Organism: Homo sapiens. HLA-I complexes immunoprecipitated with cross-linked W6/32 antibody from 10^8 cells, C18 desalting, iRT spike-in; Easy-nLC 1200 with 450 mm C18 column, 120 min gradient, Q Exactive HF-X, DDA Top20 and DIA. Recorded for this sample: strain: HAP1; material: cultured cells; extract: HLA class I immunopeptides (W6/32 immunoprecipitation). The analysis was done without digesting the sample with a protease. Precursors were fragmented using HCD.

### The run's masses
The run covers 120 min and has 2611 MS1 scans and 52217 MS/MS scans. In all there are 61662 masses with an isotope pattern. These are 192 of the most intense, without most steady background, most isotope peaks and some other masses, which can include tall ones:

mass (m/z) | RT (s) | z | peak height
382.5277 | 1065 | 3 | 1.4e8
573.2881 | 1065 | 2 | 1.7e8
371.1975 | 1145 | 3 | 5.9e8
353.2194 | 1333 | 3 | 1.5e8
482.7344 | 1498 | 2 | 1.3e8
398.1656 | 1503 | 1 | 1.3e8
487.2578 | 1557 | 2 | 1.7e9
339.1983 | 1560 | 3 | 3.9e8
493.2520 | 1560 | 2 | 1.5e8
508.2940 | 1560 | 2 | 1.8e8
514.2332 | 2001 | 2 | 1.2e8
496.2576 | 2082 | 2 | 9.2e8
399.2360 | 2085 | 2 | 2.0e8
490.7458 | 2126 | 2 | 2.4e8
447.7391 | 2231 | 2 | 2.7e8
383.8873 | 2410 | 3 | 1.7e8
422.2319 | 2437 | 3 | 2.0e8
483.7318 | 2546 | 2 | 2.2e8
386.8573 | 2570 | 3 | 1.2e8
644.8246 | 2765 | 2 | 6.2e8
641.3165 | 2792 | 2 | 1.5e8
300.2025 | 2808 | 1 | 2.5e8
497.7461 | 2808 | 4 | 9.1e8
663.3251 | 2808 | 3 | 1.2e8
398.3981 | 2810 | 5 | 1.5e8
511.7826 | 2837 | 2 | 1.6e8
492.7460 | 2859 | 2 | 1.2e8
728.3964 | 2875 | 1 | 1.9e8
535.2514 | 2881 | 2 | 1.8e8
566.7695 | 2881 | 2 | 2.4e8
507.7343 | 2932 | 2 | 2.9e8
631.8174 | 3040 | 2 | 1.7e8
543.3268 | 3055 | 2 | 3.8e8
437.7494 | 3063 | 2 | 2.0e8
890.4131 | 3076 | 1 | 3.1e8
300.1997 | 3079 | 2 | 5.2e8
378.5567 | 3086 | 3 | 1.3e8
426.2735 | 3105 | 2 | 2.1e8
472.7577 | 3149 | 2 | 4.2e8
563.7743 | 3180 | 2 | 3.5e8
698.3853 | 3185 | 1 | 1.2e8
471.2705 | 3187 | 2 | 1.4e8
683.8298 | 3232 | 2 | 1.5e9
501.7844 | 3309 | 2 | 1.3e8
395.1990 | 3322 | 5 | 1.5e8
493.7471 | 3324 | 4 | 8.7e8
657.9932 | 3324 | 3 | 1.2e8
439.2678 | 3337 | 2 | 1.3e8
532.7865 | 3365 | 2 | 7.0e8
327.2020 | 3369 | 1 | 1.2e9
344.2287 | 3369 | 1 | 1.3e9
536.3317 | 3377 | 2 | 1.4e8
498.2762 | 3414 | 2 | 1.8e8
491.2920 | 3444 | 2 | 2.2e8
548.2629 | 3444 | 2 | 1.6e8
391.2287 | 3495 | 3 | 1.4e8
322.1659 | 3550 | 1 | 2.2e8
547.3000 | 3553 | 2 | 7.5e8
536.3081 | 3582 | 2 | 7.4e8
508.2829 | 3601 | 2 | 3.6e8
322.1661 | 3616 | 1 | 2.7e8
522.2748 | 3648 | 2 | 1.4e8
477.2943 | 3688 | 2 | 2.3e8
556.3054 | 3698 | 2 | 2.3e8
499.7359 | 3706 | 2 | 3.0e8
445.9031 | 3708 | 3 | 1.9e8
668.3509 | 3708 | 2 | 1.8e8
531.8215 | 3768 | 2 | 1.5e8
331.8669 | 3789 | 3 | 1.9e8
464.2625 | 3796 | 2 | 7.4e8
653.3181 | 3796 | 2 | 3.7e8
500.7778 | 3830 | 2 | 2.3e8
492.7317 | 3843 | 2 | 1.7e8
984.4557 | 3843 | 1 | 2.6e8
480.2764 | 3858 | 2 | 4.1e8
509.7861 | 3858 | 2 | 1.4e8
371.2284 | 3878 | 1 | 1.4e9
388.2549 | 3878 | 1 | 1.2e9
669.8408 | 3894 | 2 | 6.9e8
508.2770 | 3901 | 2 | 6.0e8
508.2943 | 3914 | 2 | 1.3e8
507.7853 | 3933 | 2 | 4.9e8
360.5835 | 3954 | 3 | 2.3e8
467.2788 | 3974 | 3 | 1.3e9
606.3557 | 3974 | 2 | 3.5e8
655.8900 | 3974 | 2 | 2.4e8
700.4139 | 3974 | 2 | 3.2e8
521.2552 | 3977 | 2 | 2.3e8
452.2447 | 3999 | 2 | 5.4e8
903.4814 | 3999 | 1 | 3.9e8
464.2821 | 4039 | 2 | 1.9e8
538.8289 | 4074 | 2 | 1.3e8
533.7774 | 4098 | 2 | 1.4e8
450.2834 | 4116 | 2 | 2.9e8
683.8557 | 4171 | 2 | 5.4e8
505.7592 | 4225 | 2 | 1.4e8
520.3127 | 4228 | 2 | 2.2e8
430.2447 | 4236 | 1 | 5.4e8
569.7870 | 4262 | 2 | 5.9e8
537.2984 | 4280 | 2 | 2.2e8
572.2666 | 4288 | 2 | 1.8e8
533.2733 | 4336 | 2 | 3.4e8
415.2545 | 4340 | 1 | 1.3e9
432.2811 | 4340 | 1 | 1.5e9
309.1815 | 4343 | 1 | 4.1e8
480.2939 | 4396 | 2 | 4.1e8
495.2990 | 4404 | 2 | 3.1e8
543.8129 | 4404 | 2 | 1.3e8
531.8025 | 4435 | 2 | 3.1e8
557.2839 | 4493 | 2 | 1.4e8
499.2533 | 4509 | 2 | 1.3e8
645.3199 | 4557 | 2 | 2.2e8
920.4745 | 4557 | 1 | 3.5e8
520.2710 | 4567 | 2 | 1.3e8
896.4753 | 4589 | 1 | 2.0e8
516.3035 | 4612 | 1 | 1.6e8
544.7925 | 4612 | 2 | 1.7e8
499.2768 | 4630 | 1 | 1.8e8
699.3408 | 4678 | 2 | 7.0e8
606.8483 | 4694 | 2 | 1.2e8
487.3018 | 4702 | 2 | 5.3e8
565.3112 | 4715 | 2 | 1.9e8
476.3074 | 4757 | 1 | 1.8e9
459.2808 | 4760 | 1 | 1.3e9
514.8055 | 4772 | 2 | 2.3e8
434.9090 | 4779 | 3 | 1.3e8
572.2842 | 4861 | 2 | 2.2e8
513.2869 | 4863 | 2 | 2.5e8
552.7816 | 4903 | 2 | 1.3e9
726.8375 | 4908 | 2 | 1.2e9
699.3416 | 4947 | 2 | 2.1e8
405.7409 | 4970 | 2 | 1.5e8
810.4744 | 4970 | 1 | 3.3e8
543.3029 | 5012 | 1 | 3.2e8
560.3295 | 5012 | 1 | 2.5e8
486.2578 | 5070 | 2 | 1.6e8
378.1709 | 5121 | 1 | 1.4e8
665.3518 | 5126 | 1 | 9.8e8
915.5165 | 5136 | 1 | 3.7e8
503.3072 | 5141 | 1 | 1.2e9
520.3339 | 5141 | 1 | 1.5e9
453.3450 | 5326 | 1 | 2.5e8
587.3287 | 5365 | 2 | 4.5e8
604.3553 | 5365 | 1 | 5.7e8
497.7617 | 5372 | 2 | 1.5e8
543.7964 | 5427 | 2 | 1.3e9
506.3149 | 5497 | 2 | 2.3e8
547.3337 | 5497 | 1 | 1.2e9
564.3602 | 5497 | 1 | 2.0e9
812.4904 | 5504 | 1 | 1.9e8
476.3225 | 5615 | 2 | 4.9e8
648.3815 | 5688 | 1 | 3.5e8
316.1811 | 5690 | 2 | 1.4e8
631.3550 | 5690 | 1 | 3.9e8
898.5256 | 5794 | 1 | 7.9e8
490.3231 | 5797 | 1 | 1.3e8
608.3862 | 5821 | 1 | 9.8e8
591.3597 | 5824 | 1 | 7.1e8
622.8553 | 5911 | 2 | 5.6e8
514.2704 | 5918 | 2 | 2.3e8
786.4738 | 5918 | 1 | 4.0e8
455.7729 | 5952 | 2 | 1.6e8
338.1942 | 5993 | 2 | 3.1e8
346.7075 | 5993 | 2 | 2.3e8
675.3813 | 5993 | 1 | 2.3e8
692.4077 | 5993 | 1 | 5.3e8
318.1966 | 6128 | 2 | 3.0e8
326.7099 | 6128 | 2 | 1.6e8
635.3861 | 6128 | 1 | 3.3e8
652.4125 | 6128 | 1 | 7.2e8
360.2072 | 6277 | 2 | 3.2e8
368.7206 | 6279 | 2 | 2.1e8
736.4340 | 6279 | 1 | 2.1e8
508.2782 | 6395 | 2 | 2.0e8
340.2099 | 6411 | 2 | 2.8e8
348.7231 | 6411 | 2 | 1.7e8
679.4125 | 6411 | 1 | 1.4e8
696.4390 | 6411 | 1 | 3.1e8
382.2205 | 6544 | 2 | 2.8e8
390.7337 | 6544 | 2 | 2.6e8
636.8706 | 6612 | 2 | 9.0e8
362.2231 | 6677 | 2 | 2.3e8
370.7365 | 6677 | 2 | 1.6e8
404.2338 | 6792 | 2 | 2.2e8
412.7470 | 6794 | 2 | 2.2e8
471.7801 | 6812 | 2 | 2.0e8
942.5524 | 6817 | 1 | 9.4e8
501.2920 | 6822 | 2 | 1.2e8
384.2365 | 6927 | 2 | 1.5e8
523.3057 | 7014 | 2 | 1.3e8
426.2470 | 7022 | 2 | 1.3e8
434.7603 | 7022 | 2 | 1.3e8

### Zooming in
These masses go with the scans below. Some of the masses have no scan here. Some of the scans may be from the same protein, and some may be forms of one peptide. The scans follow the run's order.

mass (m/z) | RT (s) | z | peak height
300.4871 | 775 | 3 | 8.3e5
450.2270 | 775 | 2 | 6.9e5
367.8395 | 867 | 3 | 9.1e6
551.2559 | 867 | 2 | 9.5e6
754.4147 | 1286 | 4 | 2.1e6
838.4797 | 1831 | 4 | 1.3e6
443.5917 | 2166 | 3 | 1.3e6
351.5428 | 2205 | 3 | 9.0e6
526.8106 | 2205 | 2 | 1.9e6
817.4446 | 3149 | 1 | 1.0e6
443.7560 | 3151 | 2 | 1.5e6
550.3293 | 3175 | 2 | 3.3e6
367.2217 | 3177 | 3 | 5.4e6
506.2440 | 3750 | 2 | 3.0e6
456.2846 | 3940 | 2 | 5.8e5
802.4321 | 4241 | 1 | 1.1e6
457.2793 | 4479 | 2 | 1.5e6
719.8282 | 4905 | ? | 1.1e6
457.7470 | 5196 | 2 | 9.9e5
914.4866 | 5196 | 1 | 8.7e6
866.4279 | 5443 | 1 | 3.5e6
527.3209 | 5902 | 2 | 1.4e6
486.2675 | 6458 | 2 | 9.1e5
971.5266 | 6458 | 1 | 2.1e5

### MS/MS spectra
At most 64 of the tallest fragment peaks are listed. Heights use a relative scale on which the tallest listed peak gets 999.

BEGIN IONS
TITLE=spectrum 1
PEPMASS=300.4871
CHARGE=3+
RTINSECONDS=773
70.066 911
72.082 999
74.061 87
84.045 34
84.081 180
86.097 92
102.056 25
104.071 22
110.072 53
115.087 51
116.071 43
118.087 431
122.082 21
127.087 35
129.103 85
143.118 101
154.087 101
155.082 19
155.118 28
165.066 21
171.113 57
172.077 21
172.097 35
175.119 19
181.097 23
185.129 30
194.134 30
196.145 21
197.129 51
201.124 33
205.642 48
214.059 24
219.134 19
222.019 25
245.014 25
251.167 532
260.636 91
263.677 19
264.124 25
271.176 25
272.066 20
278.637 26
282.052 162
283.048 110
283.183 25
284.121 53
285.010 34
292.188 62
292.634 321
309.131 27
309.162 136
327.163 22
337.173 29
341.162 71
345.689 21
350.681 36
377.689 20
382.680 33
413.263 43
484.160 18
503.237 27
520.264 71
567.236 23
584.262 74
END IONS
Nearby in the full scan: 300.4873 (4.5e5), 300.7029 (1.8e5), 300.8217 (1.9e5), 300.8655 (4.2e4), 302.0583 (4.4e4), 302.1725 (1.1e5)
Possible identities: {"KM[+15.9949]HGGGPTV": "strong, 95%"}
Fragment annotation: 70.066 imm(P) | 72.082 imm(V) | 74.061 imm(T) | 84.081 imm(K-NH3) | 110.072 imm(H) | 118.087 y1 | 127.087 GP-CO internal | 155.082 GP internal | 201.124 y2-H2O | 219.134 y2 | 264.124 b5²⁺ | 284.121 b6-NH3²⁺ | 292.634 b6²⁺ | 309.131 HGGG internal | 341.162 b7²⁺ | 382.680 b8-H2O²⁺ | 520.264 b6-CH4SO | 567.236 b6-NH3 | 584.262 b6

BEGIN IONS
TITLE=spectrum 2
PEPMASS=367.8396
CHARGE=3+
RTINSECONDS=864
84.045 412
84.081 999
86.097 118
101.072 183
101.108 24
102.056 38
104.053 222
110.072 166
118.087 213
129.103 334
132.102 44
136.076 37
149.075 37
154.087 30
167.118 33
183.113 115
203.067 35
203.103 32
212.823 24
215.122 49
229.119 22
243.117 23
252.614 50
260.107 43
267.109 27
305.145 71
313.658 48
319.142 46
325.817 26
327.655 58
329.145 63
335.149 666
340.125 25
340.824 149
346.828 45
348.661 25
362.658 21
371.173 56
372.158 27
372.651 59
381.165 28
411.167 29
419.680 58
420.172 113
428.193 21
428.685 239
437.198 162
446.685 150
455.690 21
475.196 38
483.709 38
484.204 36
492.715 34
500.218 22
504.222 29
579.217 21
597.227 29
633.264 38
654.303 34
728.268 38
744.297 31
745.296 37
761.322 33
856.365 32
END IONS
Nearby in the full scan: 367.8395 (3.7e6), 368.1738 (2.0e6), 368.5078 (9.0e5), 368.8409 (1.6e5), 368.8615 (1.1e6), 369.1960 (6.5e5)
Possible identities: {"KMQEHSDQV": "very strong, 99%"}
Fragment annotation: 84.045 imm(E-H2O) | 84.081 imm(K-NH3) | 101.072 imm(Q) | 101.108 a1 | 102.056 imm(E) | 104.053 imm(M) | 110.072 imm(H) | 118.087 y1 | 229.119 y2-NH3 | 243.117 b2-NH3 | 319.142 b5-NH3²⁺ | 327.655 b5²⁺ | 340.125 HSD internal | 362.658 b6-NH3²⁺ | 371.173 b6²⁺ | 419.680 b7-H2O²⁺ | 420.172 b7-NH3²⁺ | 428.685 b7²⁺ | 483.709 b8-H2O²⁺ | 484.204 b8-NH3²⁺ | 492.715 b8²⁺ | 500.218 b4-NH3 | 654.303 b5 | 856.365 b7

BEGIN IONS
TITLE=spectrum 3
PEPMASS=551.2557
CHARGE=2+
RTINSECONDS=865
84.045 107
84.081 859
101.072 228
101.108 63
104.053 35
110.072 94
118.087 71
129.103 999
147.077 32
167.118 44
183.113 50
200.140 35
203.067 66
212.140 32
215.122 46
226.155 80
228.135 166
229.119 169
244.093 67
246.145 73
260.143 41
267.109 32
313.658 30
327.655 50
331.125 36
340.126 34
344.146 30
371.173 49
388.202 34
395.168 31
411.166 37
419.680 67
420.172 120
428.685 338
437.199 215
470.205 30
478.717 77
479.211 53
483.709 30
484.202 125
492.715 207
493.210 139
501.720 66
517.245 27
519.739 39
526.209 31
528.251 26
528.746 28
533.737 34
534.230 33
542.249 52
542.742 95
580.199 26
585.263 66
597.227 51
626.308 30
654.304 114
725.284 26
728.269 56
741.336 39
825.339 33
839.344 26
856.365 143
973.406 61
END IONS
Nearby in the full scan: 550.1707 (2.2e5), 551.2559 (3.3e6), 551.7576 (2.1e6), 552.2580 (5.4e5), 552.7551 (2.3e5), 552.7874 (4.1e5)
Same neutral mass as scan 2, at another charge and at about the same time. Recurring here: that scan's b5, b5²⁺, b6²⁺, b7, b7²⁺, b8²⁺ and y1.
Possible identities: {"KMQEHSDQV": "very strong, 99%"}
Fragment annotation: 84.045 imm(E-H2O) | 84.081 imm(K-NH3) | 101.072 imm(Q) | 101.108 a1 | 104.053 imm(M) | 110.072 imm(H) | 118.087 y1 | 228.135 y2-H2O | 229.119 y2-NH3 | 246.145 y2 | 260.143 b2 | 327.655 b5²⁺ | 331.125 SDQ internal | 340.126 HSD internal | 344.146 y3-NH3 | 371.173 b6²⁺ | 388.202 b3 | 395.168 QEH internal | 419.680 b7-H2O²⁺ | 420.172 b7-NH3²⁺ | 428.685 b7²⁺ | 483.709 b8-H2O²⁺ | 484.202 b8-NH3²⁺ | 492.715 b8²⁺ | 517.245 b4 | 526.209 MQEH internal | 542.249 p-H2O²⁺ | 542.742 p-NH3²⁺ | 585.263 y5 | 626.308 a5 | 654.304 b5 | 741.336 b6 | 825.339 y7-NH3 | 839.344 b7-NH3 | 856.365 b7 | 973.406 y8

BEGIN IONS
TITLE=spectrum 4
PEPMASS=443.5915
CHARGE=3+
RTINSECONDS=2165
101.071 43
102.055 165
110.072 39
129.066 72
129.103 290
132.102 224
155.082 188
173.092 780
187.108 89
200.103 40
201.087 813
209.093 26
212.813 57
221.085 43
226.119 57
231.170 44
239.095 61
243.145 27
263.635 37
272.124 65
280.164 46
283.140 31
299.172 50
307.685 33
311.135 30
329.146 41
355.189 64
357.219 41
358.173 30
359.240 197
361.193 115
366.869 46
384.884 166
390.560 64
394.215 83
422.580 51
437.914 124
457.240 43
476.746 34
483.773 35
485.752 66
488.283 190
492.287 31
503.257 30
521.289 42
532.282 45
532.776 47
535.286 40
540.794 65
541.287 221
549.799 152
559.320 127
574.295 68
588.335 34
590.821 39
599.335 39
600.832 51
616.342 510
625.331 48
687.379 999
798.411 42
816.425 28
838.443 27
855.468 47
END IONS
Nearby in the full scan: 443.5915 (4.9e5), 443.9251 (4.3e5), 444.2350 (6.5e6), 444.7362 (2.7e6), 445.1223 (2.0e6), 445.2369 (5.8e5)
Possible identities: {"KEREVVNKDVL": "very strong, 99%"}
Fragment annotation: 102.055 imm(E) | 132.102 y1 | 231.170 y2 | 263.635 b4-NH3²⁺ | 437.914 p-NH3³⁺ | 483.773 b8-NH3²⁺ | 492.287 b8²⁺ | 540.794 b9-H2O²⁺ | 541.287 b9-NH3²⁺ | 549.799 b9²⁺ | 588.335 y5 | 590.821 b10-NH3²⁺ | 599.335 b10²⁺ | 600.832 y10²⁺ | 625.331 b5-NH3 | 838.443 b7-NH3 | 855.468 b7

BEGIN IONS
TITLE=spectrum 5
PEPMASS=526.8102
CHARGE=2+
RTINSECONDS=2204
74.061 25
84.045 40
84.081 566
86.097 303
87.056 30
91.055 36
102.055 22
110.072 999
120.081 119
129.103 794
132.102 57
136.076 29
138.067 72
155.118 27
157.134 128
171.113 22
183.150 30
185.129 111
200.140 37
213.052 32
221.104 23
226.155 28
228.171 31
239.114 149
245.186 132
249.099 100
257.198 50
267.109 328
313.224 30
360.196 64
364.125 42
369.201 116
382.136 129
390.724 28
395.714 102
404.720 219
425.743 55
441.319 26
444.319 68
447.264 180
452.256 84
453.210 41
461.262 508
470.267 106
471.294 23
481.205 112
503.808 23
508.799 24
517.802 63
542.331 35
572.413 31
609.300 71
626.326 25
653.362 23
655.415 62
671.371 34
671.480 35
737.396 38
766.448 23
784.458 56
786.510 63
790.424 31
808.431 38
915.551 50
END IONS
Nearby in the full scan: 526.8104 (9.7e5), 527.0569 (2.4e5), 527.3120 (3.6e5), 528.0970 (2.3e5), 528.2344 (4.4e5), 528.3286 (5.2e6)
Possible identities: {"HEDVKKALL": "very strong, 99%"}
Fragment annotation: 84.045 imm(E-H2O) | 84.081 imm(K-NH3) | 86.097 imm(L/I) | 102.055 imm(E) | 110.072 imm(H) | 132.102 y1 | 157.134 AL-CO internal | 185.129 AL internal | 200.140 KA internal | 228.171 VK internal | 239.114 a2 | 245.186 y2 | 249.099 b2-H2O | 257.198 KK internal | 267.109 b2 | 313.224 KAL internal | 360.196 b6-H2O²⁺ | 364.125 b3-H2O | 369.201 b6²⁺ | 382.136 b3 | 395.714 b7-H2O²⁺ | 404.720 b7²⁺ | 441.319 KKAL internal | 444.319 y4 | 452.256 b8-H2O²⁺ | 453.210 a4 | 461.262 b8²⁺ | 471.294 DVKK internal | 481.205 b4 | 517.802 p-H2O²⁺ | 572.413 y5 | 609.300 b5 | 671.480 y6 | 737.396 b6 | 786.510 y7 | 790.424 b7-H2O | 808.431 b7 | 915.551 y8

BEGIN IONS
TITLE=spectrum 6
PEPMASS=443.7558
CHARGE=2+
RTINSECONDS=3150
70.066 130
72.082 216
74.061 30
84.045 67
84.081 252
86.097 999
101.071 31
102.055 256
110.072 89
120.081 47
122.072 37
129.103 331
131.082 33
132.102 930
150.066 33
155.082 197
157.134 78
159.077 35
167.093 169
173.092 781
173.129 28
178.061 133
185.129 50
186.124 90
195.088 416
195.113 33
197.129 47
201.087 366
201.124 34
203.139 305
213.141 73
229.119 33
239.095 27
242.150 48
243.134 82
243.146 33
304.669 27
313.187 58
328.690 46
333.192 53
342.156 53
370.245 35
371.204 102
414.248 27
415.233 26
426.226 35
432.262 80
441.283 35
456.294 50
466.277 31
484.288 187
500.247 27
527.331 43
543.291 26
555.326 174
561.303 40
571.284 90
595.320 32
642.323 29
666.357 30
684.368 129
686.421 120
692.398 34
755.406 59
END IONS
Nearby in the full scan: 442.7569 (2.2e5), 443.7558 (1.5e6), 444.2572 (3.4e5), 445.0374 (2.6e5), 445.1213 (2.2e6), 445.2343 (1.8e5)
Possible identities: {"AEGGKGALAL": "strong, 85%"}
Fragment annotation: 84.045 imm(E-H2O) | 84.081 imm(K-NH3) | 86.097 imm(L/I) | 102.055 imm(E) | 132.102 y1 | 173.092 a2 | 185.129 y2-H2O | 186.124 GK internal | 201.087 b2 | 203.139 y2 | 242.150 GAL internal | 243.146 GGK internal | 313.187 GALA internal | 370.245 KGAL internal | 500.247 b6 | 543.291 a7 | 571.284 b7 | 666.357 b8-H2O | 684.368 b8 | 686.421 y8 | 755.406 b9

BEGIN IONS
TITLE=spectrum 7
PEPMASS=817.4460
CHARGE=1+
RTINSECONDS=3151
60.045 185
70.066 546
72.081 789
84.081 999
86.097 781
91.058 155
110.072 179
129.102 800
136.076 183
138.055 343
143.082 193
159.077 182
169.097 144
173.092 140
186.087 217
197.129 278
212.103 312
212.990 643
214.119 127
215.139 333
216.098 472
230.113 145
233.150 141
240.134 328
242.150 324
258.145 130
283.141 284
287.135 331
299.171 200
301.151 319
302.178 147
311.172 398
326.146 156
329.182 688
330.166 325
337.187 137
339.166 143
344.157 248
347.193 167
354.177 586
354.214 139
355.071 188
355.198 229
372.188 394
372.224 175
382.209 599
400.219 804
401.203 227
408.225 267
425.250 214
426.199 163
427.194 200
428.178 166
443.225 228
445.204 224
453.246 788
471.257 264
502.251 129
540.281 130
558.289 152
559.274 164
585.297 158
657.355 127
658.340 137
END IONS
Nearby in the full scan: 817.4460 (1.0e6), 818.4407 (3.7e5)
Possible identities: {"AAVGTANTL": "very strong, 99%"}
Fragment annotation: 72.081 imm(V) | 86.097 imm(L/I) | 143.082 b2 | 212.103 GTA-H2O internal | 215.139 y2-H2O | 230.113 GTA internal | 233.150 y2 | 240.134 VGT-H2O internal | 242.150 b3 | 258.145 VGT internal | 287.135 TAN internal | 299.171 b4 | 329.182 y3-H2O | 344.157 GTAN internal | 347.193 y3 | 372.224 a5 | 382.209 b5-H2O | 400.219 b5 | 401.203 y4-NH3 | 453.246 b6-H2O | 471.257 b6 | 502.251 y5-NH3 | 558.289 y6-H2O | 559.274 y6-NH3 | 585.297 b7 | 657.355 y7-H2O | 658.340 y7-NH3

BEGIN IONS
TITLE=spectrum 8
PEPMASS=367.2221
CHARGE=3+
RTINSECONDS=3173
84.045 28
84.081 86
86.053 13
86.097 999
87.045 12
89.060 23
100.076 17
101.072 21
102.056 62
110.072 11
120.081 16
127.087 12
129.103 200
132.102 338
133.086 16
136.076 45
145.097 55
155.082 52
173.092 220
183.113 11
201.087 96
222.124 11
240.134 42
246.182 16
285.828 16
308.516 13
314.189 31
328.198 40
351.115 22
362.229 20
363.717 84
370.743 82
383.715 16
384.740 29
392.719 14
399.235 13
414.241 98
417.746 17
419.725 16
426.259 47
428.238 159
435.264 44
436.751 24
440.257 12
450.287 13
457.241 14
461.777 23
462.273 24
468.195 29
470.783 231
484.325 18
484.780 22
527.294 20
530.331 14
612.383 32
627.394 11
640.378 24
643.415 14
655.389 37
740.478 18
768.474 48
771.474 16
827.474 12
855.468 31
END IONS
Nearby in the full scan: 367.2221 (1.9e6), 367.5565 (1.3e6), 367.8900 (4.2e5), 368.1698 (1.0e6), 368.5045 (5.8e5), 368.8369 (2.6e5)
Possible identities: {"AEKQLREIL": "very strong, 99%"}
Fragment annotation: 84.045 imm(E-H2O) | 84.081 imm(K-NH3) | 86.097 imm(L/I) | 101.072 imm(Q) | 102.056 imm(E) | 132.102 y1 | 173.092 a2 | 201.087 b2 | 363.717 b6²⁺ | 399.235 LRE internal | 419.725 b7-NH3²⁺ | 428.238 b7²⁺ | 450.287 y7²⁺ | 457.241 b4 | 484.780 b8²⁺ | 527.294 QLRE internal | 530.331 y4 | 643.415 y5 | 771.474 y6 | 827.474 a7 | 855.468 b7

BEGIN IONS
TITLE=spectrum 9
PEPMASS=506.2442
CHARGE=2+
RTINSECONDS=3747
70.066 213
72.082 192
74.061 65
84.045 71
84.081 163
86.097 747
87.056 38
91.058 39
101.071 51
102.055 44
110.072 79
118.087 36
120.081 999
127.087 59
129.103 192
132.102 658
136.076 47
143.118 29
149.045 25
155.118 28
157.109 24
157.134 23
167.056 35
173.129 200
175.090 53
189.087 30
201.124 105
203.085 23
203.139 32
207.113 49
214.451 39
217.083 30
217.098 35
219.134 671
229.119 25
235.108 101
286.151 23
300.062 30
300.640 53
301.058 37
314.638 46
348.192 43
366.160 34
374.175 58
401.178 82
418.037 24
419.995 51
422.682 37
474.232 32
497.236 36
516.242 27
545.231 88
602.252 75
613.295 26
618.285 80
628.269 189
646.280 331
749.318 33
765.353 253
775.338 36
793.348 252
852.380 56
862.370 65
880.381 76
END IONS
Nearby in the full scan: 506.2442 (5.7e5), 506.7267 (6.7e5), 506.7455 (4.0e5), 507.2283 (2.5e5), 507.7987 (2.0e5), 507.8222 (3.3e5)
Possible identities: {"REDSGTFSL": "very strong, 99%"}
Fragment annotation: 74.061 imm(T) | 84.045 imm(E-H2O) | 86.097 imm(L/I) | 102.055 imm(E) | 120.081 imm(F) | 132.102 y1 | 201.124 y2-H2O | 207.113 FS-CO internal | 217.098 FS-H2O internal | 219.134 y2 | 235.108 FS internal | 286.151 b2 | 314.638 b6-H2O²⁺ | 348.192 y3-H2O | 401.178 b3 | 497.236 p-H2O²⁺ | 545.231 b5 | 618.285 a6 | 628.269 b6-H2O | 646.280 b6 | 765.353 a7 | 775.338 b7-H2O | 793.348 b7 | 852.380 a8 | 862.370 b8-H2O | 880.381 b8

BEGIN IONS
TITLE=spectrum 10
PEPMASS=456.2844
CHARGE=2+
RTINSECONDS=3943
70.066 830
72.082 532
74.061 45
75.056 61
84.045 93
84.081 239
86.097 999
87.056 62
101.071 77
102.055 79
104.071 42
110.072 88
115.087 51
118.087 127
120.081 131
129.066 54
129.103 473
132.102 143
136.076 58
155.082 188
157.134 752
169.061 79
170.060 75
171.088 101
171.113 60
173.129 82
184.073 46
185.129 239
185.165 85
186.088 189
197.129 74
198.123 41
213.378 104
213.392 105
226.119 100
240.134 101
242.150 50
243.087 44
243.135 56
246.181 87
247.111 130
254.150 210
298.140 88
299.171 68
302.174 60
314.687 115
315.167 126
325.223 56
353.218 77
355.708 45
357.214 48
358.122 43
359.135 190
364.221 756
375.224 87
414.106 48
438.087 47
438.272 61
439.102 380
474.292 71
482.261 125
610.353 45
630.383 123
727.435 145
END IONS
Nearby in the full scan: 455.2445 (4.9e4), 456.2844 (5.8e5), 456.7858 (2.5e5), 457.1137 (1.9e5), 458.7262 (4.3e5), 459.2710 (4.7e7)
Possible identities: {"AIPGVVEKV": "very strong, 99%"}
Fragment annotation: 70.066 imm(P) | 72.082 imm(V) | 84.045 imm(E-H2O) | 84.081 imm(K-NH3) | 86.097 imm(L/I) | 102.055 imm(E) | 118.087 y1 | 155.082 PG internal | 157.134 a2 | 185.129 b2 | 246.181 y2 | 254.150 PGV internal | 353.218 PGVV internal | 355.708 y7-NH3²⁺ | 357.214 y3-H2O | 364.221 y7²⁺ | 375.224 y3 | 438.272 b5 | 474.292 y4 | 482.261 PGVVE internal | 610.353 PGVVEK internal | 630.383 y6 | 727.435 y7

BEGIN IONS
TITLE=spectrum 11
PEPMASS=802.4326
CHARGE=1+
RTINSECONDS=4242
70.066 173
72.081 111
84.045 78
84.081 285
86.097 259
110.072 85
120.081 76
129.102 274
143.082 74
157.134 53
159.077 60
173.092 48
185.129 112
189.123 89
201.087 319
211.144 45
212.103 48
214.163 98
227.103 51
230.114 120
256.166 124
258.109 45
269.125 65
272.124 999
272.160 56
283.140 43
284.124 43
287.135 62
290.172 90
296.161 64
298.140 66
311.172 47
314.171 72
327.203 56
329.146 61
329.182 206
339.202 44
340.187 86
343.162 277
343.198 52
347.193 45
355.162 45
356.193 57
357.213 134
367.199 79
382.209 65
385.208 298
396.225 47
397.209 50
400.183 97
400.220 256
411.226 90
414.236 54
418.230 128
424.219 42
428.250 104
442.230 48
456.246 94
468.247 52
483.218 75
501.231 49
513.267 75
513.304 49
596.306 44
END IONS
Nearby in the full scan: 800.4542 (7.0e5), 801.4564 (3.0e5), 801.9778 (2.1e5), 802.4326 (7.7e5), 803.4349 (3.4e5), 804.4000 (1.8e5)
Possible identities: {"AEALAGTGL": "very strong, 99%"}
Fragment annotation: 84.045 imm(E-H2O) | 86.097 imm(L/I) | 157.134 AL-CO internal | 159.077 GT internal | 173.092 a2 | 185.129 AL internal | 189.123 y2 | 201.087 b2 | 212.103 AGT-H2O internal | 230.114 AGT internal | 256.166 ALA internal | 272.124 b3 | 272.160 y3-H2O | 287.135 AGTG internal | 290.172 y3 | 296.161 EAL-H2O internal | 314.171 EAL internal | 329.182 y4-H2O | 343.198 LAGT internal | 347.193 y4 | 357.213 a4 | 367.199 b4-H2O | 385.208 b4 | 400.220 y5-H2O | 418.230 y5 | 428.250 a5 | 456.246 b5 | 513.267 b6 | 513.304 y6-H2O | 596.306 b7-H2O

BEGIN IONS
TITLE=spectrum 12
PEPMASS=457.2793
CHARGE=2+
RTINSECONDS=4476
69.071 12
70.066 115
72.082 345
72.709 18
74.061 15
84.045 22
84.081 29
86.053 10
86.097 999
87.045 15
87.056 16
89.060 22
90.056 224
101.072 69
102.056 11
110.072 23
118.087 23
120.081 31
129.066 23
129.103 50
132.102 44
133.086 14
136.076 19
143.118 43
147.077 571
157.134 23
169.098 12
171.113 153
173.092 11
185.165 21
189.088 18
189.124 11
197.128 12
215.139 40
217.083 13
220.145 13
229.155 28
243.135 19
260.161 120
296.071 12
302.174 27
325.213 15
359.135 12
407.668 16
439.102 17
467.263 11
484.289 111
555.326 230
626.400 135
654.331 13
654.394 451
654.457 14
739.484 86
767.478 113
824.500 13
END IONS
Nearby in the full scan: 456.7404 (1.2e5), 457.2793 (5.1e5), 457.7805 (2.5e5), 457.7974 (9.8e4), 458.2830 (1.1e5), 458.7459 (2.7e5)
Possible identities: {"RLVDAVLGA": "strong, 95%"}
Fragment annotation: 72.082 imm(V) | 86.097 imm(L/I) | 90.056 y1 | 129.066 y2-H2O | 143.118 AV-CO internal | 147.077 y2 | 171.113 AV internal | 260.161 y3 | 467.263 b4-NH3 | 484.289 b4 | 555.326 b5 | 626.400 a6 | 654.394 b6 | 739.484 a7 | 767.478 b7 | 824.500 b8

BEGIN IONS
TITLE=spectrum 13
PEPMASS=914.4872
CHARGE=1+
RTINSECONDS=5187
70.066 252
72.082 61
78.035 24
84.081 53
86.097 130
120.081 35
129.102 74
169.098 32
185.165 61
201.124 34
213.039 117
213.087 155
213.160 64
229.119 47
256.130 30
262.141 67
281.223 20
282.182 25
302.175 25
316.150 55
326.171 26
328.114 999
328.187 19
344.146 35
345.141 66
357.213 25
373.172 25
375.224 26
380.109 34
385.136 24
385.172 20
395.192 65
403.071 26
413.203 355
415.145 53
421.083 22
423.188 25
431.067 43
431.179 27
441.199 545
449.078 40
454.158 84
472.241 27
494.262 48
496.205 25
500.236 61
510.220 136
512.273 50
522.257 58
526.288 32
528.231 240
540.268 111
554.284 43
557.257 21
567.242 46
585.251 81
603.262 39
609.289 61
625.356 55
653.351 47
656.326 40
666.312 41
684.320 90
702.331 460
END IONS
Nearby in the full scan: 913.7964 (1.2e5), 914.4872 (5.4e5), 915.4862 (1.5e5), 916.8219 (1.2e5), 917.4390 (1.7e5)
Possible identities: {"VLPDDLSGV": "strong, 90%"}
Fragment annotation: 70.066 imm(P) | 72.082 imm(V) | 86.097 imm(L/I) | 185.165 a2 | 213.160 b2 | 262.141 y3 | 316.150 DLS internal | 326.171 LPD internal | 328.114 PDD internal | 344.146 DDL internal | 357.213 y4-H2O | 373.172 DLSG internal | 375.224 y4 | 431.179 DDLS internal | 441.199 LPDD internal | 472.241 y5-H2O | 512.273 a5 | 522.257 b5-H2O | 528.231 PDDLS internal | 540.268 b5 | 585.251 PDDLSG internal | 625.356 a6 | 653.351 b6 | 684.320 y7-H2O | 702.331 y7

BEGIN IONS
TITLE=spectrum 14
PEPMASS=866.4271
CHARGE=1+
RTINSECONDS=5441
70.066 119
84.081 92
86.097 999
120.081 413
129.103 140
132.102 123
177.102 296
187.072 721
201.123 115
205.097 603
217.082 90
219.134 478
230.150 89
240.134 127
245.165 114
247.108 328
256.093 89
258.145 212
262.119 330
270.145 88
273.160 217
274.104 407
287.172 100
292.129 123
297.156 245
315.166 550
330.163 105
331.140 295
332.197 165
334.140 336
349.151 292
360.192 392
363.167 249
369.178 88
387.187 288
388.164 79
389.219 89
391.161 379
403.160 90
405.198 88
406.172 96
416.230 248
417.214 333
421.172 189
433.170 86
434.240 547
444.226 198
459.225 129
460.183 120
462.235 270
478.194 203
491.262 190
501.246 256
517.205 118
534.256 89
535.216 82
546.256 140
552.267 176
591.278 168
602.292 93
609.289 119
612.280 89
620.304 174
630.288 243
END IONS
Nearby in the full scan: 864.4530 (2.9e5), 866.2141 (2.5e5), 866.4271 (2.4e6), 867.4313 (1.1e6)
Possible identities: {"SGIGFGESL": "very strong, 99%"}
Fragment annotation: 86.097 imm(L/I) | 120.081 imm(F) | 132.102 y1 | 201.123 y2-H2O | 219.134 y2 | 230.150 a3 | 256.093 GES-H2O internal | 258.145 b3 | 262.119 GFG internal | 274.104 GES internal | 287.172 a4 | 297.156 b4-H2O | 315.166 b4 | 334.140 FGE internal | 387.187 y4-H2O | 391.161 GFGE internal | 405.198 y4 | 421.172 FGES internal | 434.240 a5 | 444.226 b5-H2O | 462.235 b5 | 501.246 b6-H2O | 534.256 y5-H2O | 552.267 y5 | 591.278 y6-H2O | 609.289 y6 | 630.288 b7-H2O

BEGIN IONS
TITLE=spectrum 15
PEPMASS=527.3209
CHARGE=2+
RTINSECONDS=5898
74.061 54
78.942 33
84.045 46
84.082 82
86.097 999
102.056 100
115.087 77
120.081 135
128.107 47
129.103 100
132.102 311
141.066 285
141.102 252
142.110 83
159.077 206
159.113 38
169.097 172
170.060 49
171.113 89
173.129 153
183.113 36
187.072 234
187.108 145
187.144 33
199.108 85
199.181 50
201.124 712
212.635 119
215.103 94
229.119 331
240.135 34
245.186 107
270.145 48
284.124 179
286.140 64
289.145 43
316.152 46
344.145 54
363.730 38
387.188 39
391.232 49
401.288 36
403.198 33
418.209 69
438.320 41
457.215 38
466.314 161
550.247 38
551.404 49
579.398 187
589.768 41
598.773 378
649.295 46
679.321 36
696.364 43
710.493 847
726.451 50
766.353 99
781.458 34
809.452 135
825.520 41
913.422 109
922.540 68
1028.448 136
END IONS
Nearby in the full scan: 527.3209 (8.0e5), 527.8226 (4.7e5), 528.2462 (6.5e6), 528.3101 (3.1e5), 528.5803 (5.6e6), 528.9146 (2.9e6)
Possible identities: {"VEDPRVLLL": "very strong, 98%"}
Fragment annotation: 84.045 imm(E-H2O) | 86.097 imm(L/I) | 102.056 imm(E) | 132.102 y1 | 201.124 a2 | 229.119 b2 | 245.186 y2 | 316.152 a3 | 344.145 b3 | 466.314 PRVL internal | 579.398 PRVLL internal | 696.364 b6 | 710.493 y6 | 781.458 a7 | 809.452 b7 | 825.520 y7 | 922.540 b8

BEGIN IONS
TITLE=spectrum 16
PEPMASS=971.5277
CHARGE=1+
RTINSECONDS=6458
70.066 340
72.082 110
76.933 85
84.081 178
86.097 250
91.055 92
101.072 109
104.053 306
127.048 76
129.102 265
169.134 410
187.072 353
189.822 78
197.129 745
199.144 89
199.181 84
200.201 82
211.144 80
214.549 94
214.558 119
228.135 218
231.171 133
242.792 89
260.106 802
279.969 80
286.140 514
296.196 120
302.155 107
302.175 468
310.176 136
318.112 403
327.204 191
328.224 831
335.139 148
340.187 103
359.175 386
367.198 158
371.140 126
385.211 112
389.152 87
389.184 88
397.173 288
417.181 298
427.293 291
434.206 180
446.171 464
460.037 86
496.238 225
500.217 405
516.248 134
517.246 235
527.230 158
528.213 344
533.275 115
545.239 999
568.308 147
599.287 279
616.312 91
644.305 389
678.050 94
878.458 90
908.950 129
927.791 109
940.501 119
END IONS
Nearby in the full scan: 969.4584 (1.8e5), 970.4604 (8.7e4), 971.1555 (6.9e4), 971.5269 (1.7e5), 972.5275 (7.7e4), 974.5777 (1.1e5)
Possible identities: {"GEMQVVPVL": "very strong, 99%"}
Fragment annotation: 70.066 imm(P) | 72.082 imm(V) | 86.097 imm(L/I) | 101.072 imm(Q) | 104.053 imm(M) | 187.072 b2 | 231.171 y2 | 296.196 VVP internal | 318.112 b3 | 327.204 QVV internal | 328.224 y3 | 359.175 MQV internal | 371.140 EMQ-H2O internal | 389.152 EMQ internal | 427.293 y4 | 446.171 b4 | 517.246 a5 | 527.230 b5-H2O | 528.213 b5-NH3 | 545.239 b5 | 616.312 a6 | 644.305 b6

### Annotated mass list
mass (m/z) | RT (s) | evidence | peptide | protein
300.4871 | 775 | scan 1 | KM[+15.9949]HGGGPTV | MTHFD1
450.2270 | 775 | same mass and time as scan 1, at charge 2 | KM[+15.9949]HGGGPTV | MTHFD1
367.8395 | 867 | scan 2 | KMQEHSDQV | MCM7
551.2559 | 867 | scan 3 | KMQEHSDQV | MCM7
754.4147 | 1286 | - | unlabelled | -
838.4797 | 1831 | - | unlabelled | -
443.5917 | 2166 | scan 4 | KEREVVNKDVL | MCM7
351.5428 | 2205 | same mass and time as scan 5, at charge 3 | HEDVKKALL | MCM7
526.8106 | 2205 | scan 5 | HEDVKKALL | MCM7
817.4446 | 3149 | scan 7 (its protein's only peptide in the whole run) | AAVGTANTL | ADORA2B (rests on one peptide)
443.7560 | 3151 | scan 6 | AEGGKGALAL | MTHFD1
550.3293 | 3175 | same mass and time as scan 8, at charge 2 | AEKQLREIL | SPC24
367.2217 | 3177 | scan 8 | AEKQLREIL | SPC24
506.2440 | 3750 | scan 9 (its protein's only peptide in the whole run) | REDSGTFSL | PRKRA (rests on one peptide)
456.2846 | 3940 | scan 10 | AIPGVVEKV | MTREX
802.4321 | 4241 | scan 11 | AEALAGTGL | HDAC6
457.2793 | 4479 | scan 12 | RLVDAVLGA | HDAC6
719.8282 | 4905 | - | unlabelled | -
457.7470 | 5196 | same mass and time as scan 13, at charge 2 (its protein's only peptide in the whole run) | VLPDDLSGV | GNAI2 (rests on one peptide)
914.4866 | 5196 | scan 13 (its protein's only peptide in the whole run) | VLPDDLSGV | GNAI2 (rests on one peptide)
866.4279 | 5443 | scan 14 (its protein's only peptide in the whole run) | SGIGFGESL | NUP153 (rests on one peptide)
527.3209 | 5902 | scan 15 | VEDPRVLLL | DLST
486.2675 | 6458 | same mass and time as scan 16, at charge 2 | GEMQVVPVL | MTREX
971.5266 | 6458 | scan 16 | GEMQVVPVL | MTREX

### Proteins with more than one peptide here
- Scans 1 and 6: 2 peptides of C-1-tetrahydrofolate synthase, cytoplasmic (MTHFD1, P11586). These scans cover residues 705-713 and 789-798 of its 935 residues.
- Scans 2, 3, 4 and 5: 3 peptides of DNA replication licensing factor MCM7 (MCM7, P33993). These scans cover residues 89-99, 236-244 and 347-355 of its 719 residues.
- Scans 10 and 16: 2 peptides of Exosome RNA helicase MTR4 (MTREX, P42285). These scans cover residues 597-605 and 724-732 of its 1042 residues.
- Scans 11 and 12: 2 peptides of Protein deacetylase HDAC6 (HDAC6, Q9UBN7). These scans cover residues 80-88 and 193-201 of its 1215 residues.